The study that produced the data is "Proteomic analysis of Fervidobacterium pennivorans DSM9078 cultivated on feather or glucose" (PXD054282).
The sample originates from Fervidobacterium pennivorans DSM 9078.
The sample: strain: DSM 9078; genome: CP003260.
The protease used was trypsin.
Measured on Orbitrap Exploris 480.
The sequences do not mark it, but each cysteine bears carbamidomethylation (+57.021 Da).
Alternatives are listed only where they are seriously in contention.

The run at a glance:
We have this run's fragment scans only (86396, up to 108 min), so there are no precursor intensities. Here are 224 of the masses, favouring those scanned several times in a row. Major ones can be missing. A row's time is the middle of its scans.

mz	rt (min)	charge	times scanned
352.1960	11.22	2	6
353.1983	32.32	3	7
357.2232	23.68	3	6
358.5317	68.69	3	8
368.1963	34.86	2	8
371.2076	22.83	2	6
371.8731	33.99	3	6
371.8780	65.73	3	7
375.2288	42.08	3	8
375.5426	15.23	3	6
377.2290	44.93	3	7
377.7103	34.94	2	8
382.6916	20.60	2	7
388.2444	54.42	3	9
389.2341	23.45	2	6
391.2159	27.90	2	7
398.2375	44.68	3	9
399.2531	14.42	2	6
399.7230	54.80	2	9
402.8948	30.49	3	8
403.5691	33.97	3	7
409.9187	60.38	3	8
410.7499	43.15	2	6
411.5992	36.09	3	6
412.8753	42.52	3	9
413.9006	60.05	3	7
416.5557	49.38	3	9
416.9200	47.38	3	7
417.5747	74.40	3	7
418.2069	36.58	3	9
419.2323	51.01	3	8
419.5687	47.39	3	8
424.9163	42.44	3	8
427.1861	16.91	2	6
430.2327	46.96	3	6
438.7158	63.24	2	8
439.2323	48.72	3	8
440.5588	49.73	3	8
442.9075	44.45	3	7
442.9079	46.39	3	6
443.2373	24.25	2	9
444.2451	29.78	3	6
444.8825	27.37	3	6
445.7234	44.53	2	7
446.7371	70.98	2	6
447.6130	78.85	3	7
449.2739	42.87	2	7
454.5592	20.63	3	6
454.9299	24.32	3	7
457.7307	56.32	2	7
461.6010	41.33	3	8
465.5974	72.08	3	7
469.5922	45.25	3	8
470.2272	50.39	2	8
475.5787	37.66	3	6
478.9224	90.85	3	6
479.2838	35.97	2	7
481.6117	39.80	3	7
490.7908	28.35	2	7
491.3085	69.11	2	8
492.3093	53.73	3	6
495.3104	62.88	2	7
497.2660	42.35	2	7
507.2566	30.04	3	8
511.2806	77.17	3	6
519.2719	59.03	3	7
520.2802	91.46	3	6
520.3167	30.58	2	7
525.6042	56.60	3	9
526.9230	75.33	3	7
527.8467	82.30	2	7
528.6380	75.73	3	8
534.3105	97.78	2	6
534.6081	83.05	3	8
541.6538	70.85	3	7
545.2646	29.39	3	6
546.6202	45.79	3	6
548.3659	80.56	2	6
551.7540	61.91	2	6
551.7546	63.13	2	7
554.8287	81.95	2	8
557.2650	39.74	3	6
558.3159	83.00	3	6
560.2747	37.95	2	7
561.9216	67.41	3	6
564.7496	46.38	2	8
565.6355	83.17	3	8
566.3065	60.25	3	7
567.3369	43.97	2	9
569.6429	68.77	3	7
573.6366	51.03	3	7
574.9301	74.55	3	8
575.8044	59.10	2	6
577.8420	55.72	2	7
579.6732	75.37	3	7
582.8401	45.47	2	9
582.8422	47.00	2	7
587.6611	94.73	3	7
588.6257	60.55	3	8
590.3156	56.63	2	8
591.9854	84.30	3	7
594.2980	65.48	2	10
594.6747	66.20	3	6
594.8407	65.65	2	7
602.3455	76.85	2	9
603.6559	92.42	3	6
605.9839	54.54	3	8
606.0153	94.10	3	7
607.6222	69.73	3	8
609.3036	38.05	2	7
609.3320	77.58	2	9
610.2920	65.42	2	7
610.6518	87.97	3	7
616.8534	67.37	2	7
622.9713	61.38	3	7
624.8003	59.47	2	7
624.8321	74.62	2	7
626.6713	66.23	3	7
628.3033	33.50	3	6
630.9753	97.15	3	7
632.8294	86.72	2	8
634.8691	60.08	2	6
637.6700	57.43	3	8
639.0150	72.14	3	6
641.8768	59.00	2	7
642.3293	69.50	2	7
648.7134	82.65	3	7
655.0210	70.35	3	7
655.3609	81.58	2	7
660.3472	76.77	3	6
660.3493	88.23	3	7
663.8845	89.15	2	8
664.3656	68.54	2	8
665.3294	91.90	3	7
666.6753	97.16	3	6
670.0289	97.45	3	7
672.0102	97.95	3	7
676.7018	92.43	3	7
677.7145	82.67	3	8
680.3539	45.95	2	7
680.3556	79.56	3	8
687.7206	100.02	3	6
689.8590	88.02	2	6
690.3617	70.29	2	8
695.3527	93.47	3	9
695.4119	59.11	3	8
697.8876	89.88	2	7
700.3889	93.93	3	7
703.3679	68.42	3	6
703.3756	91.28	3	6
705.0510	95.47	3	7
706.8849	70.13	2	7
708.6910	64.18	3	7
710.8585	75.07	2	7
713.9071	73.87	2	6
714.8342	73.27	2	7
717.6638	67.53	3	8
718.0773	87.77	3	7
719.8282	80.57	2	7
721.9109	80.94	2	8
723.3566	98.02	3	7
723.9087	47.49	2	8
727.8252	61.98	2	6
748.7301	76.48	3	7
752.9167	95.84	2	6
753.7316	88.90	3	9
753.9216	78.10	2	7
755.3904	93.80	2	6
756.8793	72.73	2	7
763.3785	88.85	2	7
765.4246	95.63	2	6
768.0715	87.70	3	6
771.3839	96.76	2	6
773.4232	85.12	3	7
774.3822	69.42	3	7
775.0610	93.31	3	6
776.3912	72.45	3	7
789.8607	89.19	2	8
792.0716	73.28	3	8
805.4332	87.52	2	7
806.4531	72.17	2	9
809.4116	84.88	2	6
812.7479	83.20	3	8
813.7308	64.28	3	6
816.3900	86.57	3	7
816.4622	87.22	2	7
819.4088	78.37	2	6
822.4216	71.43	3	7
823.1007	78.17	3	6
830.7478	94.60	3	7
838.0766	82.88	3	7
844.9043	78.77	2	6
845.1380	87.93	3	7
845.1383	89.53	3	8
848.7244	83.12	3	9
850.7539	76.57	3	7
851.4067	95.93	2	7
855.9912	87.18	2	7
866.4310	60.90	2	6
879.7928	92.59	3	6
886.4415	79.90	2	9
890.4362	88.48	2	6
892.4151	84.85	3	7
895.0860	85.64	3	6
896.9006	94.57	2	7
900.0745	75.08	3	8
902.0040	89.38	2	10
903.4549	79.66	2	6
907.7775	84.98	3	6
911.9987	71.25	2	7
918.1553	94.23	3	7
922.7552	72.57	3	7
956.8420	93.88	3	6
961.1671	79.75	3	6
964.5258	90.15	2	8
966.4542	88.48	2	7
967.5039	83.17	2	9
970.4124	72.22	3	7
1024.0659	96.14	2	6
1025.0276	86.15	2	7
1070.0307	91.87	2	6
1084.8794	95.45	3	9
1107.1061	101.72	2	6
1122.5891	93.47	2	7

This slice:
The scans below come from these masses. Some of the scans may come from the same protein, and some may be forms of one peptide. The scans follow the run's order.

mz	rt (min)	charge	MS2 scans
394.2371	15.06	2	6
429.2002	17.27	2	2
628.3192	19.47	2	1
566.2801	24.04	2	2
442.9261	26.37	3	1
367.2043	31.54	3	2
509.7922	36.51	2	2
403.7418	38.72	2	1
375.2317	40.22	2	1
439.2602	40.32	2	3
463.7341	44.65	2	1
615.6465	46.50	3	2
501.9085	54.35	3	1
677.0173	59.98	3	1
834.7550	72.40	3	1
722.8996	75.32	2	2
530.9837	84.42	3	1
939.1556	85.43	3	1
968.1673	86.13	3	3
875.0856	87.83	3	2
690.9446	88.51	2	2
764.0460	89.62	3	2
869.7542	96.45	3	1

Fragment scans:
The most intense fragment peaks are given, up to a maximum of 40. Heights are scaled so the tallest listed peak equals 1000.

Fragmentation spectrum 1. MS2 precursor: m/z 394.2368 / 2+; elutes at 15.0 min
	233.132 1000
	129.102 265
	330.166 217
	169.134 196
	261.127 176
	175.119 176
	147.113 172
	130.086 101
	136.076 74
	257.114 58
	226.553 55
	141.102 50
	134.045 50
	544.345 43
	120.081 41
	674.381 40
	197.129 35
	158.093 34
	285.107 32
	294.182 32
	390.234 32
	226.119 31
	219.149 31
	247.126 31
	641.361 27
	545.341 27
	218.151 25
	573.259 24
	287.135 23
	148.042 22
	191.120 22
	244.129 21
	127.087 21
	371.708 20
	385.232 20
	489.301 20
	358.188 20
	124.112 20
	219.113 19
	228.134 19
Explained peaks:
147.113 y1
218.151 y2
544.345 y5
244.129 b2
641.361 b6
129.102 y1-H2O
130.086 y1-NH3
226.119 b2-H2O
385.232 precursor-H2O++
Peptide matches:
#1 DKLNVAK - very weak, 30%
From: M18 family aminopeptidase (Ferpe_0782, H9UBK6), if the peptide is right

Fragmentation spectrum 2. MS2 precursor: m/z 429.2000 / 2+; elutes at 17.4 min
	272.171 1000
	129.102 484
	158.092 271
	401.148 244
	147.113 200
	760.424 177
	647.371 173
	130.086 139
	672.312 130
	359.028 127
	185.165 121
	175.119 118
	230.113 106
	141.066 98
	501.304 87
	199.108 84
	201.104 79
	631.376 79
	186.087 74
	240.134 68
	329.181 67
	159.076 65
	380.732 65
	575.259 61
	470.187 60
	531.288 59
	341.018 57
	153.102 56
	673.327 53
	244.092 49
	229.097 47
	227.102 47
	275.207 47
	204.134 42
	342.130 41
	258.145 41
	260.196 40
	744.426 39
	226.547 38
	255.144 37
Explained peaks:
175.119 y1
272.171 y2
575.259 y5
672.312 y6
186.087 b2
158.092 a2
255.144 a3
401.148 internal PMGD
Peptide matches:
#1 NAPMGDPR - moderate, 65%
From: Fe2+ transport system protein A (Ferpe_0792, H9UBL5), if the peptide is right

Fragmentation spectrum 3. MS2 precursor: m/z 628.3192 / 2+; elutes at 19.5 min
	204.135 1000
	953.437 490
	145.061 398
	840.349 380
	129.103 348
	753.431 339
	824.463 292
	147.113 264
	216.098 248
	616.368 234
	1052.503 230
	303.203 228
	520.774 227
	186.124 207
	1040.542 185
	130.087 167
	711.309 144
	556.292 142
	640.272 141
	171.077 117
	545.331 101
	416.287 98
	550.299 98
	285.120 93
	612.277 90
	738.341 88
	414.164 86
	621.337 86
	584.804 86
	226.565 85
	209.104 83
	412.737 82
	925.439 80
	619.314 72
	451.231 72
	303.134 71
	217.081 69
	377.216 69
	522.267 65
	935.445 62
Explained peaks:
147.113 y1
204.135 y2
303.203 y3
416.287 y4
545.331 y5
616.368 y6
753.431 y7
377.216 y7++
824.463 y8
412.737 y8++
1040.542 y10
520.774 y10++
556.292 y11++
584.804 y12++
145.061 b2
216.098 b3
303.134 b4
640.272 b7
711.309 b8
840.349 b9
953.437 b10
1052.503 b11
129.103 y1-H2O
130.087 y1-NH3
186.124 y2-H2O
285.120 b4-H2O
414.164 b5-H2O
612.277 a7
925.439 a10
619.314 precursor-H2O++
209.104 internal AH
217.081 internal SE
451.231 internal HAEL
Peptide matches:
#1 SGASEAHAELVGK - very strong, 99%
From: M18 family aminopeptidase (Ferpe_0782, H9UBK6)

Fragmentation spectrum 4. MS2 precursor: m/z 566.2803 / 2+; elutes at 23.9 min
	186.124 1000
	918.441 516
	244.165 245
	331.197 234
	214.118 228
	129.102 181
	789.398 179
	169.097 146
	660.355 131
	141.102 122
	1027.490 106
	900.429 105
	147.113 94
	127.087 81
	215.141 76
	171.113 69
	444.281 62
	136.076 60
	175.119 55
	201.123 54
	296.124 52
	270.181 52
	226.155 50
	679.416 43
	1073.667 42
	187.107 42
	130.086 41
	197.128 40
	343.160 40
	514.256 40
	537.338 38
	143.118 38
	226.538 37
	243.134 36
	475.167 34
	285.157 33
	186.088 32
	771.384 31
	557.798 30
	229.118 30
Explained peaks:
147.113 y1
244.165 y2
331.197 y3
444.281 y4
660.355 y6
789.398 y7
918.441 y8
214.118 b2
343.160 b3
129.102 y1-H2O
130.086 y1-NH3
226.155 y2-H2O
771.384 y7-H2O
900.429 y8-H2O
186.124 a2
201.123 internal IS
215.141 internal EI-CO
229.118 internal VE
243.134 internal EI
475.167 internal EESE
Peptide matches:
#1 NVEESEISPK - very strong, 99%
From: Fe2+ transport system protein A (Ferpe_0792, H9UBL5)

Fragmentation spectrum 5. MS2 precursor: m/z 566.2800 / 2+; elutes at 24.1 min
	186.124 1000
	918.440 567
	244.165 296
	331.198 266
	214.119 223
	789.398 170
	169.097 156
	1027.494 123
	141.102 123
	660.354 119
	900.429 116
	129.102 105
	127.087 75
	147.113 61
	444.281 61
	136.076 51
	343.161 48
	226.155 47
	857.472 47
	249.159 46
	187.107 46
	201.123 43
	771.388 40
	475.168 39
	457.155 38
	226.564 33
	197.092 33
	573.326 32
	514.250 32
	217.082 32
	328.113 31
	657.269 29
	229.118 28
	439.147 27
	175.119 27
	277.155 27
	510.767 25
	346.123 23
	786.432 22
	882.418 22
The same precursor as scan 4 and at about the same time. The peaks in common include that scan's b3, y1, y2, y3, y4, y6, y7 and y8.
Explained peaks:
147.113 y1
244.165 y2
331.198 y3
444.281 y4
573.326 y5
660.354 y6
789.398 y7
918.440 y8
214.119 b2
343.161 b3
129.102 y1-H2O
226.155 y2-H2O
771.388 y7-H2O
900.429 y8-H2O
197.092 b2-NH3
186.124 a2
201.123 internal IS
217.082 internal ES
229.118 internal VE
328.113 internal EES-H2O
346.123 internal EES
475.168 internal EESE
Peptide matches:
#1 NVEESEISPK - very strong, 99%
From: Fe2+ transport system protein A (Ferpe_0792, H9UBL5)

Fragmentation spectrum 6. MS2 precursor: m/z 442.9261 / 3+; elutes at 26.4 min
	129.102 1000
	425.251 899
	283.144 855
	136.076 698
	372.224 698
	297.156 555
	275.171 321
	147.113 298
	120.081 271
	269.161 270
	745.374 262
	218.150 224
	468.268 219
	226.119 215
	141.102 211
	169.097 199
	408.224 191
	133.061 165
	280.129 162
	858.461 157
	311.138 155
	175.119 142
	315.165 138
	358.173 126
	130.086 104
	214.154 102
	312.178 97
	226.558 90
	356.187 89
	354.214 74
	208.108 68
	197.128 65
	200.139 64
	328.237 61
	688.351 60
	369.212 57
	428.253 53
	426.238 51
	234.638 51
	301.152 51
Explained peaks:
175.119 y1
312.178 y2
468.268 y4
234.638 y4++
688.351 y6
745.374 y7
858.461 y8
328.237 a3
136.076 imm(Y)
Peptide matches:
#1 VKQILGGYGVHR - very strong, 99%
From: Fe2+ transport system protein A (Ferpe_0792, H9UBL5)

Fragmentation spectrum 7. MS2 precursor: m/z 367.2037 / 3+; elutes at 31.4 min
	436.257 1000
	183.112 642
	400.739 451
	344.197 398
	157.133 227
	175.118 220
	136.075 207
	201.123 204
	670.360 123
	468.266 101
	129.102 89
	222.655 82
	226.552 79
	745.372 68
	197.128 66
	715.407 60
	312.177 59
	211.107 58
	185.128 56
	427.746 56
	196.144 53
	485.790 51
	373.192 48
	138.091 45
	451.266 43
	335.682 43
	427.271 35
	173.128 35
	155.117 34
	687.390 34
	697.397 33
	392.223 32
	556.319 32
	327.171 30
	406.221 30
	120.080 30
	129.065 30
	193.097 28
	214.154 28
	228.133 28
Compared with scan 6, the neutral mass is about 227.17 Da lighter. The peaks in common include scan 6's y1, y2, y4 and y7.
Explained peaks:
175.118 y1
312.177 y2
468.266 y4
745.372 y7
373.192 y7++
451.266 b5-H2O
214.154 a2
136.075 imm(Y)
Peptide matches:
#1 QILGGYGVHR - strong, 90%
From: Fe2+ transport system protein A (Ferpe_0792, H9UBL5)

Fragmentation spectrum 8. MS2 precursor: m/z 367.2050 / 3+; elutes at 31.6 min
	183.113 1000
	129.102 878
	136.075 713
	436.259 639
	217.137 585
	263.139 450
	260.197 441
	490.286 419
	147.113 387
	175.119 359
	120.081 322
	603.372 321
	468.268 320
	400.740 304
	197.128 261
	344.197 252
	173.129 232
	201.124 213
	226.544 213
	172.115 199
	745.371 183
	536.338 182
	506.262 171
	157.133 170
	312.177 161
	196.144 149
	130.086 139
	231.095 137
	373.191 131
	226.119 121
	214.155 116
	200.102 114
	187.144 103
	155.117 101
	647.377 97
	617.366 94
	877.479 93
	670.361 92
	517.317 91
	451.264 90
The same precursor as scan 7 and at about the same time. The peaks in common include scan 7's y1, y2, y4, y7 and y7++.
Explained peaks:
175.119 y1
312.177 y2
468.268 y4
745.371 y7
373.191 y7++
451.264 b5-H2O
214.155 a2
136.075 imm(Y)
Peptide matches:
#1 QILGGYGVHR - strong, 90%
From: Fe2+ transport system protein A (Ferpe_0792, H9UBL5)

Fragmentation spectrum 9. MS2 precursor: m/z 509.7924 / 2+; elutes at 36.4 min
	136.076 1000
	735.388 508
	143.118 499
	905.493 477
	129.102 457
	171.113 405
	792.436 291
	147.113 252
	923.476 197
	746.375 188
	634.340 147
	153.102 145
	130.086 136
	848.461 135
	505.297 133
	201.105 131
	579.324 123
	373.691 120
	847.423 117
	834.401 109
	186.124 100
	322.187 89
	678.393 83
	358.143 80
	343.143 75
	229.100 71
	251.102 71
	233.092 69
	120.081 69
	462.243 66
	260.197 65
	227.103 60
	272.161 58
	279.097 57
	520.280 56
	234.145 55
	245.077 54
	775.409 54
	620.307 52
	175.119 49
Explained peaks:
147.113 y1
260.197 y2
505.297 y5
634.340 y6
735.388 y7
905.493 y9
171.113 b2
129.102 y1-H2O
130.086 y1-NH3
153.102 b2-H2O
143.118 a2
Peptide matches:
#1 IGITEGSTIK - very strong, 99%
From: Fe2+ transport system protein A (Ferpe_0792, H9UBL5)
Probably mixed in: AVTPEMIEK (2+), giving b3 272.161, y4 520.280, y6 746.375, y7 847.423

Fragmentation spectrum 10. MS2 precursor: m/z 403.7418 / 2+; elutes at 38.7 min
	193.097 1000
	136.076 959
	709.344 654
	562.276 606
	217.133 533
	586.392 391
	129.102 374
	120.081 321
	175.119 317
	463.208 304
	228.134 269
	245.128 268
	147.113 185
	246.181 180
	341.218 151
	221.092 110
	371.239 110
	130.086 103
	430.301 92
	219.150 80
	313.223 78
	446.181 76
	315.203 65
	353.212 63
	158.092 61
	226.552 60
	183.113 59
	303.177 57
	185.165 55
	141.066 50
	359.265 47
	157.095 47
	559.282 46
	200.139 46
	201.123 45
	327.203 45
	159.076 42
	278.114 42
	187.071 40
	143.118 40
Explained peaks:
147.113 y1
246.181 y2
359.265 y3
430.301 y4
586.392 y6
221.092 b2
278.114 b3
129.102 y1-H2O
130.086 y1-NH3
193.097 a2
228.134 internal GVA
341.218 internal GVAI
136.076 imm(Y)
Peptide matches:
#1 GYGVAIVK - very strong, 99%
From: M18 family aminopeptidase (Ferpe_0782, H9UBK6)

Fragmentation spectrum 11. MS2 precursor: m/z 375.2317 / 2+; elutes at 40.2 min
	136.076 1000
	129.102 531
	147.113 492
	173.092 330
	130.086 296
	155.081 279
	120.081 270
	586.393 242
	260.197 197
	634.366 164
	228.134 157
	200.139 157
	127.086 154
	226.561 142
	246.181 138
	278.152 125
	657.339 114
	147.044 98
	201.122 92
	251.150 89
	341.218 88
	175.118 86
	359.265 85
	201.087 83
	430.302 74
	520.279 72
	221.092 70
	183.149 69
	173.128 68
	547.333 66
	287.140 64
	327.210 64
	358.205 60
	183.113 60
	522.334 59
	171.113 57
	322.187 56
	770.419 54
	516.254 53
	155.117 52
Against scan 10, this peptide measures about 57.02 Da lighter. Recurring here: that scan's y1, y2, y3, y4 and y6. Shifted by that mass: scan 10's b3 to 221.092 (b2 here).
Explained peaks:
147.113 y1
246.181 y2
359.265 y3
430.302 y4
586.393 y6
221.092 b2
129.102 y1-H2O
130.086 y1-NH3
228.134 internal GVA
341.218 internal GVAI
136.076 imm(Y)
Peptide matches:
#1 YGVAIVK - very strong, 99%
From: M18 family aminopeptidase (Ferpe_0782, H9UBK6)

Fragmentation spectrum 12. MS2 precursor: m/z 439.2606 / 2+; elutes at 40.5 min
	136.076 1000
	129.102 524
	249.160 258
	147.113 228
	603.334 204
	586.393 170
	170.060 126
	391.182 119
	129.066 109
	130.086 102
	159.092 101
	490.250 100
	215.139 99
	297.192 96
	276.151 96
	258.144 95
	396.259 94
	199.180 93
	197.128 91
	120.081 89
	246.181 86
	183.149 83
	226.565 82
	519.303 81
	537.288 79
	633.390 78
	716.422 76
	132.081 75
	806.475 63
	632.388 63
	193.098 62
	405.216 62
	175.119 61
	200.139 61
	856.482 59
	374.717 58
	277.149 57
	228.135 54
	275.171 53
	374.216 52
Relative to scan 10, the neutral mass is about 71.04 Da heavier. Shared peaks include scan 10's y1, y2 and y6.
Explained peaks:
147.113 y1
246.181 y2
586.393 y6
806.475 y8
129.066 b2
129.102 y1-H2O
130.086 y1-NH3
228.135 internal GVA
136.076 imm(Y)
Peptide matches:
#1 AGYGVAIVK - very strong, 99%
From: M18 family aminopeptidase (Ferpe_0782, H9UBK6)

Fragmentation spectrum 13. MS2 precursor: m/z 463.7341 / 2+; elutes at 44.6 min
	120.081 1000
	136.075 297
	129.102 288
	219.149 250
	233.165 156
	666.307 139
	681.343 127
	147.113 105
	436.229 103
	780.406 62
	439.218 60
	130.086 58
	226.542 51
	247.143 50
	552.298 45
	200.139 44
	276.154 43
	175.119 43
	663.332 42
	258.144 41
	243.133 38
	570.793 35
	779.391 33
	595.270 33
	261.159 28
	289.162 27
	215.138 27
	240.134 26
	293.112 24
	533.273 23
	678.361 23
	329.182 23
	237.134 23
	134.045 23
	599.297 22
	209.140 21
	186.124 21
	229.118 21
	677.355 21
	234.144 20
Explained peaks:
134.045 y1
595.270 y5
666.307 y6
779.391 y7
261.159 b2
233.165 a2
200.139 internal AK
240.134 internal KE-H2O
258.144 internal KE
329.182 internal AKE
120.081 imm(F)
Peptide matches:
#1 FLAKEGFD - moderate, 70%
From: M18 family aminopeptidase (Ferpe_0782, H9UBK6), if the peptide is right

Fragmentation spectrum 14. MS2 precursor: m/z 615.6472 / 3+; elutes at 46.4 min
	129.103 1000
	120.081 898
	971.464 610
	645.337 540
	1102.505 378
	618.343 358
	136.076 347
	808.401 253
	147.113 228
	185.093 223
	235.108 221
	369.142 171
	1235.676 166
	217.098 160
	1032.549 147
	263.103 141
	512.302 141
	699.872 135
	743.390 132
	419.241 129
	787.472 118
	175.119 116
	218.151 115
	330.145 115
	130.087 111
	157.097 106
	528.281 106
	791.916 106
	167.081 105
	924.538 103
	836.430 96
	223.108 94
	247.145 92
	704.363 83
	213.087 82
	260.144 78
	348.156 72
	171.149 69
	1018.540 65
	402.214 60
Explained peaks:
147.113 y1
218.151 y2
787.472 y7
512.302 y9++
1235.676 y11
618.343 y11++
699.872 y12++
743.390 y13++
791.916 y14++
528.281 y14+++
263.103 b2
129.103 y1-H2O
130.087 y1-NH3
235.108 a2
157.097 internal PS-CO
167.081 internal PS-H2O
185.093 internal PS
213.087 internal DP
330.145 internal PSY-H2O
348.156 internal PSY
120.081 imm(F)
136.076 imm(Y)
Peptide matches:
#1 FDPSYPDVHDKLNVAK - strong, 90%
From: M18 family aminopeptidase (Ferpe_0782, H9UBK6)

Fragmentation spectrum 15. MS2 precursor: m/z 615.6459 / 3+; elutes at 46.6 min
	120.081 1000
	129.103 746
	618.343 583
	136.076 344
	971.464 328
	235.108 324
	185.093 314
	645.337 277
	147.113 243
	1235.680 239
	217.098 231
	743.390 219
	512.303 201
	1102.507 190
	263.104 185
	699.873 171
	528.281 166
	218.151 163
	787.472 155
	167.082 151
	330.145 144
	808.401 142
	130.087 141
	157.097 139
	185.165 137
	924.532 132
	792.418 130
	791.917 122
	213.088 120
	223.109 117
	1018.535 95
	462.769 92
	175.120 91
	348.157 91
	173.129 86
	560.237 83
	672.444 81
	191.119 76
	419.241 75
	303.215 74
The same precursor as scan 14 and at about the same time. The peaks in common include scan 14's y7, y9++, y11, y11++, y12++, y13++, y14++ and y14+++.
Explained peaks:
147.113 y1
218.151 y2
672.444 y6
787.472 y7
924.532 y8
462.769 y8++
512.303 y9++
1235.680 y11
618.343 y11++
699.873 y12++
743.390 y13++
791.917 y14++
528.281 y14+++
263.104 b2
129.103 y1-H2O
130.087 y1-NH3
235.108 a2
157.097 internal PS-CO
167.082 internal PS-H2O
185.093 internal PS
213.088 internal DP
330.145 internal PSY-H2O
348.157 internal PSY
560.237 internal PSYPD
120.081 imm(F)
136.076 imm(Y)
792.418 y14++ M+1
Peptide matches:
#1 FDPSYPDVHDKLNVAK - very strong, 99%
From: M18 family aminopeptidase (Ferpe_0782, H9UBK6)

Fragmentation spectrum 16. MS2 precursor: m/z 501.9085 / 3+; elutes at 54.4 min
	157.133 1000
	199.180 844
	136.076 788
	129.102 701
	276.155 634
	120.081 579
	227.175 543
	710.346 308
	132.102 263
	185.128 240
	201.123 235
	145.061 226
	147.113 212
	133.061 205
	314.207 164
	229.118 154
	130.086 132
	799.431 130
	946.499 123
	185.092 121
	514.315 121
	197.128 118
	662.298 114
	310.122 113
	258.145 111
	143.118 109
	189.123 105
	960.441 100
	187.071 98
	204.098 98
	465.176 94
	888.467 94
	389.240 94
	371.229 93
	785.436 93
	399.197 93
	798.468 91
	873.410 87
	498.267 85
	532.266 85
Explained peaks:
147.113 y1
399.197 y3
498.267 y4
710.346 y6
873.410 y7
960.441 y8
185.128 b2
129.102 y1-H2O
130.086 y1-NH3
157.133 a2
120.081 imm(F)
136.076 imm(Y)
Peptide matches:
#1 ALFDPSYPDVHDK - very strong, 99%
From: M18 family aminopeptidase (Ferpe_0782, H9UBK6)

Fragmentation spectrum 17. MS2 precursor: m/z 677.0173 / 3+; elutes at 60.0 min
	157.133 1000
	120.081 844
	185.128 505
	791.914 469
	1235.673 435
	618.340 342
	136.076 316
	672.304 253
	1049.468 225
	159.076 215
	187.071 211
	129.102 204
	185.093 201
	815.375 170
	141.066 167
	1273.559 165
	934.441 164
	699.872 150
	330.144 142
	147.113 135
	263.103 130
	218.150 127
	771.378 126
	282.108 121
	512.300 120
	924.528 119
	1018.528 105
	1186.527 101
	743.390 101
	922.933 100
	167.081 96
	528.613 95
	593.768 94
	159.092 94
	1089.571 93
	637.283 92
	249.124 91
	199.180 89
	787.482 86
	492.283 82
Compared with scan 14, this peptide measures about 184.11 Da heavier. Shared peaks include that scan's y1, y2, y9++, y11, y11++, y12++, y13++ and y14++.
Explained peaks:
147.113 y1
218.150 y2
924.528 y8
512.300 y9++
1235.673 y11
618.340 y11++
699.872 y12++
743.390 y13++
791.914 y14++
185.128 b2
129.102 y1-H2O
157.133 a2
167.081 internal PS-H2O
185.093 internal PS
263.103 internal FD
120.081 imm(F)
136.076 imm(Y)
Peptide matches:
#1 ALFDPSYPDVHDKLNVAK - very strong, 99%
From: M18 family aminopeptidase (Ferpe_0782, H9UBK6)

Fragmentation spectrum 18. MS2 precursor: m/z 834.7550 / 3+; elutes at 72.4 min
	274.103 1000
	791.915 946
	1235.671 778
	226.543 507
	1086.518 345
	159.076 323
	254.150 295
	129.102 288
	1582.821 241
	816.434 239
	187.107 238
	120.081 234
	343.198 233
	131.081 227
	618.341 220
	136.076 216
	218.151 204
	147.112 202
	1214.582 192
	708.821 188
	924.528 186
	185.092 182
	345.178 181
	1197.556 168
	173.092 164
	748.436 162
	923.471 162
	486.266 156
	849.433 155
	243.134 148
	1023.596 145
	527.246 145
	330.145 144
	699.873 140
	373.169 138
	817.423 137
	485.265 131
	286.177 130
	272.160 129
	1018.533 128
Against scan 17, the neutral mass is about 473.21 Da heavier. Shared peaks include scan 17's y1, y2, y8, y11, y11++, y12++ and y14++.
Explained peaks:
147.112 y1
218.151 y2
924.528 y8
1023.596 y9
1235.671 y11
618.341 y11++
699.873 y12++
1582.821 y14
791.915 y14++
849.433 y15++
159.076 b2
274.103 b3
373.169 b4
129.102 y1-H2O
527.246 b6-H2O
1086.518 b11-H2O
131.081 a2
345.178 a4
173.092 internal TA
185.092 internal PS
254.150 internal VTA-H2O
272.160 internal VTA
286.177 internal TAL
120.081 imm(F)
136.076 imm(Y)
Peptide matches:
#1 SADVTALFDPSYPDVHDKLNVAK - very strong, 99%
From: M18 family aminopeptidase (Ferpe_0782, H9UBK6)

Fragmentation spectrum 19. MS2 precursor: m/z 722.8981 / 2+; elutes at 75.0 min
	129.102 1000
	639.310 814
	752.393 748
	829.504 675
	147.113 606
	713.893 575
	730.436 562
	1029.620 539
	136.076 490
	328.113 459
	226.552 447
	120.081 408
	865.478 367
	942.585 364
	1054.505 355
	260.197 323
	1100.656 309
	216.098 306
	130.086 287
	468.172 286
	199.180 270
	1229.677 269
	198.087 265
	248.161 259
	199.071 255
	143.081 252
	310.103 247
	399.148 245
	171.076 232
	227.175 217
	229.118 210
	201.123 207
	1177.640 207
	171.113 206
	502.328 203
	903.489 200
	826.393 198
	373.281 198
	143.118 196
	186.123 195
Explained peaks:
147.113 y1
260.197 y2
373.281 y3
502.328 y4
730.436 y6
829.504 y7
942.585 y8
1029.620 y9
1100.656 y10
216.098 b2
129.102 y1-H2O
130.086 y1-NH3
198.087 b2-H2O
199.071 b2-NH3
328.113 b3-NH3
399.148 b4-NH3
826.393 b8-H2O
1054.505 b10-H2O
713.893 precursor-H2O++
199.180 internal IL-CO
201.123 internal SL
227.175 internal IL
229.118 internal VE
Peptide matches:
#1 QSEASLVEVEILK - very strong, 99%
From: Fe2+ transport system protein A (Ferpe_0792, H9UBL5)

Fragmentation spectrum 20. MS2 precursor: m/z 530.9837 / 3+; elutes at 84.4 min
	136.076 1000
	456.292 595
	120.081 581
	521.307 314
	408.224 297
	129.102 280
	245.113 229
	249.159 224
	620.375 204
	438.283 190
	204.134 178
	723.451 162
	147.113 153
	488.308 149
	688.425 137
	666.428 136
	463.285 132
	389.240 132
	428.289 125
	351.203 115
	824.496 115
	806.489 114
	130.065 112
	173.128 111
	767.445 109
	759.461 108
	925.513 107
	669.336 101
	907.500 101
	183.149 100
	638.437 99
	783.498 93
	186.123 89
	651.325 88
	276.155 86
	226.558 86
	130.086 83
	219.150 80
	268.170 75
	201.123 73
Explained peaks:
147.113 y1
204.134 y2
351.203 y3
408.224 y4
521.307 y5
620.375 y6
767.445 y7
925.513 y9
456.292 b4
666.428 b6
723.451 b7
824.496 b8
129.102 y1-H2O
130.086 y1-NH3
186.123 y2-H2O
907.500 y9-H2O
120.081 b2-NH3++
438.283 b4-H2O
268.170 b5-H2O++
806.489 b8-H2O
638.437 a6
173.128 internal VT-CO
201.123 internal VT
Peptide matches:
#1 RVVTPLGTFVIGFGK - very strong, 99%
From: Fe2+ transport system protein A (Ferpe_0792, H9UBL5)

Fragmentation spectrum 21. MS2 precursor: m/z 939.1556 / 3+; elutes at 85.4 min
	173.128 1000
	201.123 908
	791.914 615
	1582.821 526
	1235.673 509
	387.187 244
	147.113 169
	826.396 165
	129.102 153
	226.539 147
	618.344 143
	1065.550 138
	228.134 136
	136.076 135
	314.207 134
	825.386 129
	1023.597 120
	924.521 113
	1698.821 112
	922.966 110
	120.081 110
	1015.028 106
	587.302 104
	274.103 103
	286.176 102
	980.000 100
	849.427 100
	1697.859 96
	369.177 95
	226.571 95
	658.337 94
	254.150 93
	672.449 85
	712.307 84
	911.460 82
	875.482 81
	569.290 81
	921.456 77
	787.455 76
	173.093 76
Relative to scan 18, this peptide measures about 313.20 Da heavier. The peaks in common include that scan's y1, y8, y9, y11, y11++, y14, y14++ and y15++. Shifted by that mass: scan 18's b3 to 587.302 (b6 here).
Explained peaks:
147.113 y1
672.449 y6
787.455 y7
924.521 y8
1023.597 y9
1235.673 y11
618.344 y11++
1582.821 y14
791.914 y14++
1697.859 y15
849.427 y15++
922.966 y16++
1015.028 y18++
1065.550 y19++
201.123 b2
314.207 b3
587.302 b6
129.102 y1-H2O
569.290 b6-H2O
173.128 a2
173.093 internal TA
228.134 internal LN
274.103 internal SAD
286.176 internal TAL
387.187 internal LSAD
120.081 imm(F)
136.076 imm(Y)
Peptide matches:
#1 TVLSADVTALFDPSYPDVHDKLNVAK - very strong, 99%
From: M18 family aminopeptidase (Ferpe_0782, H9UBK6)

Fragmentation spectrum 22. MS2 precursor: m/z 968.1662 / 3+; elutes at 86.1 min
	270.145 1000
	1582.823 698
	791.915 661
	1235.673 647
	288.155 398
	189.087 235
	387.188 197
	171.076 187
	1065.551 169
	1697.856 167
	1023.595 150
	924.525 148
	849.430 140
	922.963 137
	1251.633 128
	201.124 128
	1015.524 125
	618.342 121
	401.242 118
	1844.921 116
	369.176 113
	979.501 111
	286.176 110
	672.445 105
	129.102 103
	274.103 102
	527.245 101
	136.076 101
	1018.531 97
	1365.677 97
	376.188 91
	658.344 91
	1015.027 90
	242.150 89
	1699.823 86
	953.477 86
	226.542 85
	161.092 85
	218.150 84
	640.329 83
Against scan 21, the neutral mass is about 87.03 Da heavier. The peaks in common include scan 21's y11++, y14, y14++, y15, y15++, y16++, y18++ and y19++. Shifted by that mass: scan 21's b2 to 288.155 (b3 here), b3 to 401.242 (b4 here).
Explained peaks:
218.150 y2
672.445 y6
924.525 y8
1023.595 y9
1235.673 y11
618.342 y11++
1582.823 y14
791.915 y14++
1697.856 y15
849.430 y15++
1844.921 y16
922.963 y16++
979.501 y17++
1015.027 y18++
1065.551 y19++
1251.633 y23++
189.087 b2
288.155 b3
401.242 b4
129.102 y1-H2O
201.124 y2-NH3
171.076 b2-H2O
270.145 b3-H2O
161.092 a2
274.103 internal SAD
286.176 internal TAL
376.188 internal LFD
387.188 internal LSAD
136.076 imm(Y)
1015.524 y18++ M+1
Peptide matches:
#1 STVLSADVTALFDPSYPDVHDKLNVAK - very strong, 99%
From: M18 family aminopeptidase (Ferpe_0782, H9UBK6)

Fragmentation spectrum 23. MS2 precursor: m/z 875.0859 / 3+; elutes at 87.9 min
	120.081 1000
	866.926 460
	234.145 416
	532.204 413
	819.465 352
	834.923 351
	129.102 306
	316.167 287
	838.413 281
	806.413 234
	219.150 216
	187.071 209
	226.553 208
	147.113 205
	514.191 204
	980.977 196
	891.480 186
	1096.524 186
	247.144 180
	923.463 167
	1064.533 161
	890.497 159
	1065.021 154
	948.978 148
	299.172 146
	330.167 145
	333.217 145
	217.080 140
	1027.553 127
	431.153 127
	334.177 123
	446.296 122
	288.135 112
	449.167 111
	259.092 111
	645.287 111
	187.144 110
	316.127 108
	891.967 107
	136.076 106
Explained peaks:
147.113 y1
234.145 y2
333.217 y3
446.296 y4
819.465 y7
890.497 y8
1027.553 y9
838.413 y15++
866.926 y16++
923.463 y17++
980.977 y18++
187.071 b2
449.167 b4
129.102 y1-H2O
806.413 y15-CH4SO++
834.923 y16-CH4SO++
948.978 y18-CH4SO++
316.127 b3-H2O
431.153 b4-H2O
532.204 b5-H2O
645.287 b6-H2O
217.080 internal DT
316.167 internal APF
330.167 internal DTI
120.081 imm(F)
Peptide matches:
#1 EGFDTIDIGPGLM(+15.99)SM(+15.99)HAPFELVSK - very strong, 98%
From: M18 family aminopeptidase (Ferpe_0782, H9UBK6)

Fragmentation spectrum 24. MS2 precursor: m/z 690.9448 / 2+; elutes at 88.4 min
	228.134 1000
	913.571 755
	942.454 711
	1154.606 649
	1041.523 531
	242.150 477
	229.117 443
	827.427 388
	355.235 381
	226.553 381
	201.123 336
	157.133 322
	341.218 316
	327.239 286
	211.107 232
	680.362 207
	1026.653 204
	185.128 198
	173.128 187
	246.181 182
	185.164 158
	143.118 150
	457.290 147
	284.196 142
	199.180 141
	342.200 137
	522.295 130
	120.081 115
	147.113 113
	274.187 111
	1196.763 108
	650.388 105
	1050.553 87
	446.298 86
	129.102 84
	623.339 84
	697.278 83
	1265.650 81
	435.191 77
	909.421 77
Explained peaks:
147.113 y1
246.181 y2
446.298 y4
913.571 y9
457.290 y9++
1026.653 y10
1196.763 y12
185.128 b2
242.150 b3
355.235 b4
129.102 y1-H2O
327.239 y3-H2O
157.133 a2
284.196 internal IGI
Peptide matches:
#1 AIGILPGVTITVVK - very strong, 99%
From: Fe2+ transport system protein A (Ferpe_0792, H9UBL5)
Probably mixed in: VQLVDFGTFEVK (2+), giving b2 228.134, b3 341.218, y4 522.295, y5 623.339, y6 680.362, y7 827.427, y8 942.454, y9 1041.523, y10 1154.606

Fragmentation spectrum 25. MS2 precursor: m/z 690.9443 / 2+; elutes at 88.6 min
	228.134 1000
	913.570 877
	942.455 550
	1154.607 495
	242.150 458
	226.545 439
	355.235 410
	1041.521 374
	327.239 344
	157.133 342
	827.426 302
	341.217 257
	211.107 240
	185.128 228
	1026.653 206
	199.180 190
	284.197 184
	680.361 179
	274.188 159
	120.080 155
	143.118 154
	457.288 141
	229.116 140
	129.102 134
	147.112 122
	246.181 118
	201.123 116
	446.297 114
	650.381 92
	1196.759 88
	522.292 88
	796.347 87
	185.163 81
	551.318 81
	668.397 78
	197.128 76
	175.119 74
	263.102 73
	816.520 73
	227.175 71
The same precursor as scan 24 and at about the same time. The peaks in common include scan 24's b4, y1, y2, y4, y9, y9++, y10 and y12.
Explained peaks:
147.112 y1
246.181 y2
446.297 y4
816.520 y8
913.570 y9
457.288 y9++
1026.653 y10
1196.759 y12
185.128 b2
242.150 b3
355.235 b4
129.102 y1-H2O
327.239 y3-H2O
157.133 a2
284.197 internal IGI
Peptide matches:
#1 AIGILPGVTITVVK - very strong, 99%
From: Fe2+ transport system protein A (Ferpe_0792, H9UBL5)
Probably mixed in: VQLVDFGTFEVK (2+), giving b2 228.134, b3 341.217, y4 522.292, y6 680.361, y7 827.426, y8 942.455, y9 1041.521, y10 1154.607

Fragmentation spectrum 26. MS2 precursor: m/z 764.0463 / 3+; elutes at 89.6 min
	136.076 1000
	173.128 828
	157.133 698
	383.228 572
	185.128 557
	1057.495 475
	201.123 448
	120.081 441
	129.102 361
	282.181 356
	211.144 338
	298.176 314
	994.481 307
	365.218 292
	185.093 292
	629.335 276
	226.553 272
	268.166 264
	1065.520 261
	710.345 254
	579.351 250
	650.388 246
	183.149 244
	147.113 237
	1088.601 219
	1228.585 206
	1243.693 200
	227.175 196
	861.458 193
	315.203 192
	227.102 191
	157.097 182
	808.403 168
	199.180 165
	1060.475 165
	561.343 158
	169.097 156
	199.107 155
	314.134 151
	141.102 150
Relative to scan 21, the neutral mass is about 525.33 Da lighter. Shared peaks include that scan's b2 and y1. Shifted by that mass: scan 21's y11 to 710.345 (y6 here), y14 to 1057.495 (y9 here).
Explained peaks:
147.113 y1
710.345 y6
1057.495 y9
201.123 b2
129.102 y1-H2O
383.228 b4-H2O
173.128 a2
120.081 imm(F)
136.076 imm(Y)
Peptide matches:
#1 TVLSADVTALFDPSYPDVHDK - weak, 60%
From: M18 family aminopeptidase (Ferpe_0782, H9UBK6), if the peptide is right

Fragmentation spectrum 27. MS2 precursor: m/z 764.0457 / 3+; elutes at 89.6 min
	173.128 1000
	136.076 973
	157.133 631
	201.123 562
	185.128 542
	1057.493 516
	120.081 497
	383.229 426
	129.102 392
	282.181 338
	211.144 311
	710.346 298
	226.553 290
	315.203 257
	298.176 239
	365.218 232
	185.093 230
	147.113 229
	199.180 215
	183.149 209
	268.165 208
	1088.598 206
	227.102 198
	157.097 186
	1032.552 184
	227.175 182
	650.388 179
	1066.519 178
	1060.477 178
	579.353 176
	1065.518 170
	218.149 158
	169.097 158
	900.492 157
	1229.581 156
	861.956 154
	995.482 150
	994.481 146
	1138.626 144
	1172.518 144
Compared with scan 21, the neutral mass is about 525.33 Da lighter. Recurring here: scan 21's b2 and y1. Shifted by that mass: that scan's y11 to 710.346 (y6 here), y14 to 1057.493 (y9 here), y15 to 1172.518 (y10 here).
Explained peaks:
147.113 y1
710.346 y6
1057.493 y9
1172.518 y10
201.123 b2
129.102 y1-H2O
383.229 b4-H2O
173.128 a2
120.081 imm(F)
136.076 imm(Y)
Peptide matches:
#1 TVLSADVTALFDPSYPDVHDK - strong, 90%
From: M18 family aminopeptidase (Ferpe_0782, H9UBK6)

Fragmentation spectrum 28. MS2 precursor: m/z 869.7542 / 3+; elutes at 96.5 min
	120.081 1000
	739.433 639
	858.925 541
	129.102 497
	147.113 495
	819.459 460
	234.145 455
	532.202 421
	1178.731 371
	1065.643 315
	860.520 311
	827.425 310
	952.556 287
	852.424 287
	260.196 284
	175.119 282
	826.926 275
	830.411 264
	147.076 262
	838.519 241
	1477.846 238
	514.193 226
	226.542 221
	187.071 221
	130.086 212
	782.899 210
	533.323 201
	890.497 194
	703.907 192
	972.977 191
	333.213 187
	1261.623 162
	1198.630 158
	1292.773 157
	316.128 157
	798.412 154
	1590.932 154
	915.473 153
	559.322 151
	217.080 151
Against scan 23, the neutral mass is about 16.00 Da lighter. Shared peaks include that scan's b2, y1, y2, y3, y7 and y8. Moved by the same mass, divided by the ion's charge: that scan's y15++ to 830.411, y16++ to 858.925, y17++ to 915.473, y18++ to 972.977.
Explained peaks:
147.113 y1
234.145 y2
333.213 y3
819.459 y7
890.497 y8
1261.623 y11
830.411 y15++
858.925 y16++
915.473 y17++
972.977 y18++
187.071 b2
129.102 y1-H2O
130.086 y1-NH3
798.412 y15-CH4SO++
826.926 y16-CH4SO++
316.128 b3-H2O
532.202 b5-H2O
217.080 internal DT
120.081 imm(F)
827.425 y16-CH4SO++ M+1
Peptide matches:
#1 EGFDTIDIGPGLMSM(+15.99)HAPFELVSK - strong, 85%
From: M18 family aminopeptidase (Ferpe_0782, H9UBK6)

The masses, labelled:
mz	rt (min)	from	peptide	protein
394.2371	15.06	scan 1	DKLNVAK (only a guess)	M18 family aminopeptidase (H9UBK6), if the peptide is right
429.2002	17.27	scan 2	NAPMGDPR (uncertain)	Fe2+ transport system protein A (H9UBL5), if the peptide is right
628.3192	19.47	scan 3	SGASEAHAELVGK	M18 family aminopeptidase (H9UBK6)
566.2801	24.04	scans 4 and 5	NVEESEISPK	Fe2+ transport system protein A (H9UBL5)
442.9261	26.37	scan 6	VKQILGGYGVHR	Fe2+ transport system protein A (H9UBL5)
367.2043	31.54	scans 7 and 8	QILGGYGVHR	Fe2+ transport system protein A (H9UBL5)
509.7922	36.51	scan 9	IGITEGSTIK	Fe2+ transport system protein A (H9UBL5)
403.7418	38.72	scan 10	GYGVAIVK	M18 family aminopeptidase (H9UBK6)
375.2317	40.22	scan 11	YGVAIVK	M18 family aminopeptidase (H9UBK6)
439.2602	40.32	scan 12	AGYGVAIVK	M18 family aminopeptidase (H9UBK6)
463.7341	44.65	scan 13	FLAKEGFD (uncertain)	M18 family aminopeptidase (H9UBK6), if the peptide is right
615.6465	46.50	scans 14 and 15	FDPSYPDVHDKLNVAK	M18 family aminopeptidase (H9UBK6)
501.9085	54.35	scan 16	ALFDPSYPDVHDK	M18 family aminopeptidase (H9UBK6)
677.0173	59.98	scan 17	ALFDPSYPDVHDKLNVAK	M18 family aminopeptidase (H9UBK6)
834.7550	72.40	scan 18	SADVTALFDPSYPDVHDKLNVAK	M18 family aminopeptidase (H9UBK6)
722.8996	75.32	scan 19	QSEASLVEVEILK	Fe2+ transport system protein A (H9UBL5)
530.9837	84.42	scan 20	RVVTPLGTFVIGFGK	Fe2+ transport system protein A (H9UBL5)
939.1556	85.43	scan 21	TVLSADVTALFDPSYPDVHDKLNVAK	M18 family aminopeptidase (H9UBK6)
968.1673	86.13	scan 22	STVLSADVTALFDPSYPDVHDKLNVAK	M18 family aminopeptidase (H9UBK6)
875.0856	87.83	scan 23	EGFDTIDIGPGLM(+15.99)SM(+15.99)HAPFELVSK	M18 family aminopeptidase (H9UBK6)
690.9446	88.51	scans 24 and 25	AIGILPGVTITVVK	Fe2+ transport system protein A (H9UBL5)
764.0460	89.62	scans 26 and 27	TVLSADVTALFDPSYPDVHDK	M18 family aminopeptidase (H9UBK6)
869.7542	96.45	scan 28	EGFDTIDIGPGLMSM(+15.99)HAPFELVSK	M18 family aminopeptidase (H9UBK6)

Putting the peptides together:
- Scans 3, 10, 11, 12, 14, 15, 16, 17, 18, 21, 22, 23, 27 and 28: 12 peptides of M18 family aminopeptidase (Ferpe_0782, H9UBK6). These scans cover residues 317-352, 360-372 and 407-430 of its 447 residues. Scans 1, 13 and 26 may belong here too.
- Scans 4, 5, 6, 7, 8, 9, 19, 20, 24 and 25: 7 peptides of Fe2+ transport system protein A (Ferpe_0792, H9UBL5). These scans cover residues 16-25, 28-41, 62-74, 90-101, 106-115 and 121-135 of its 152 residues. Scan 2 may belong here too.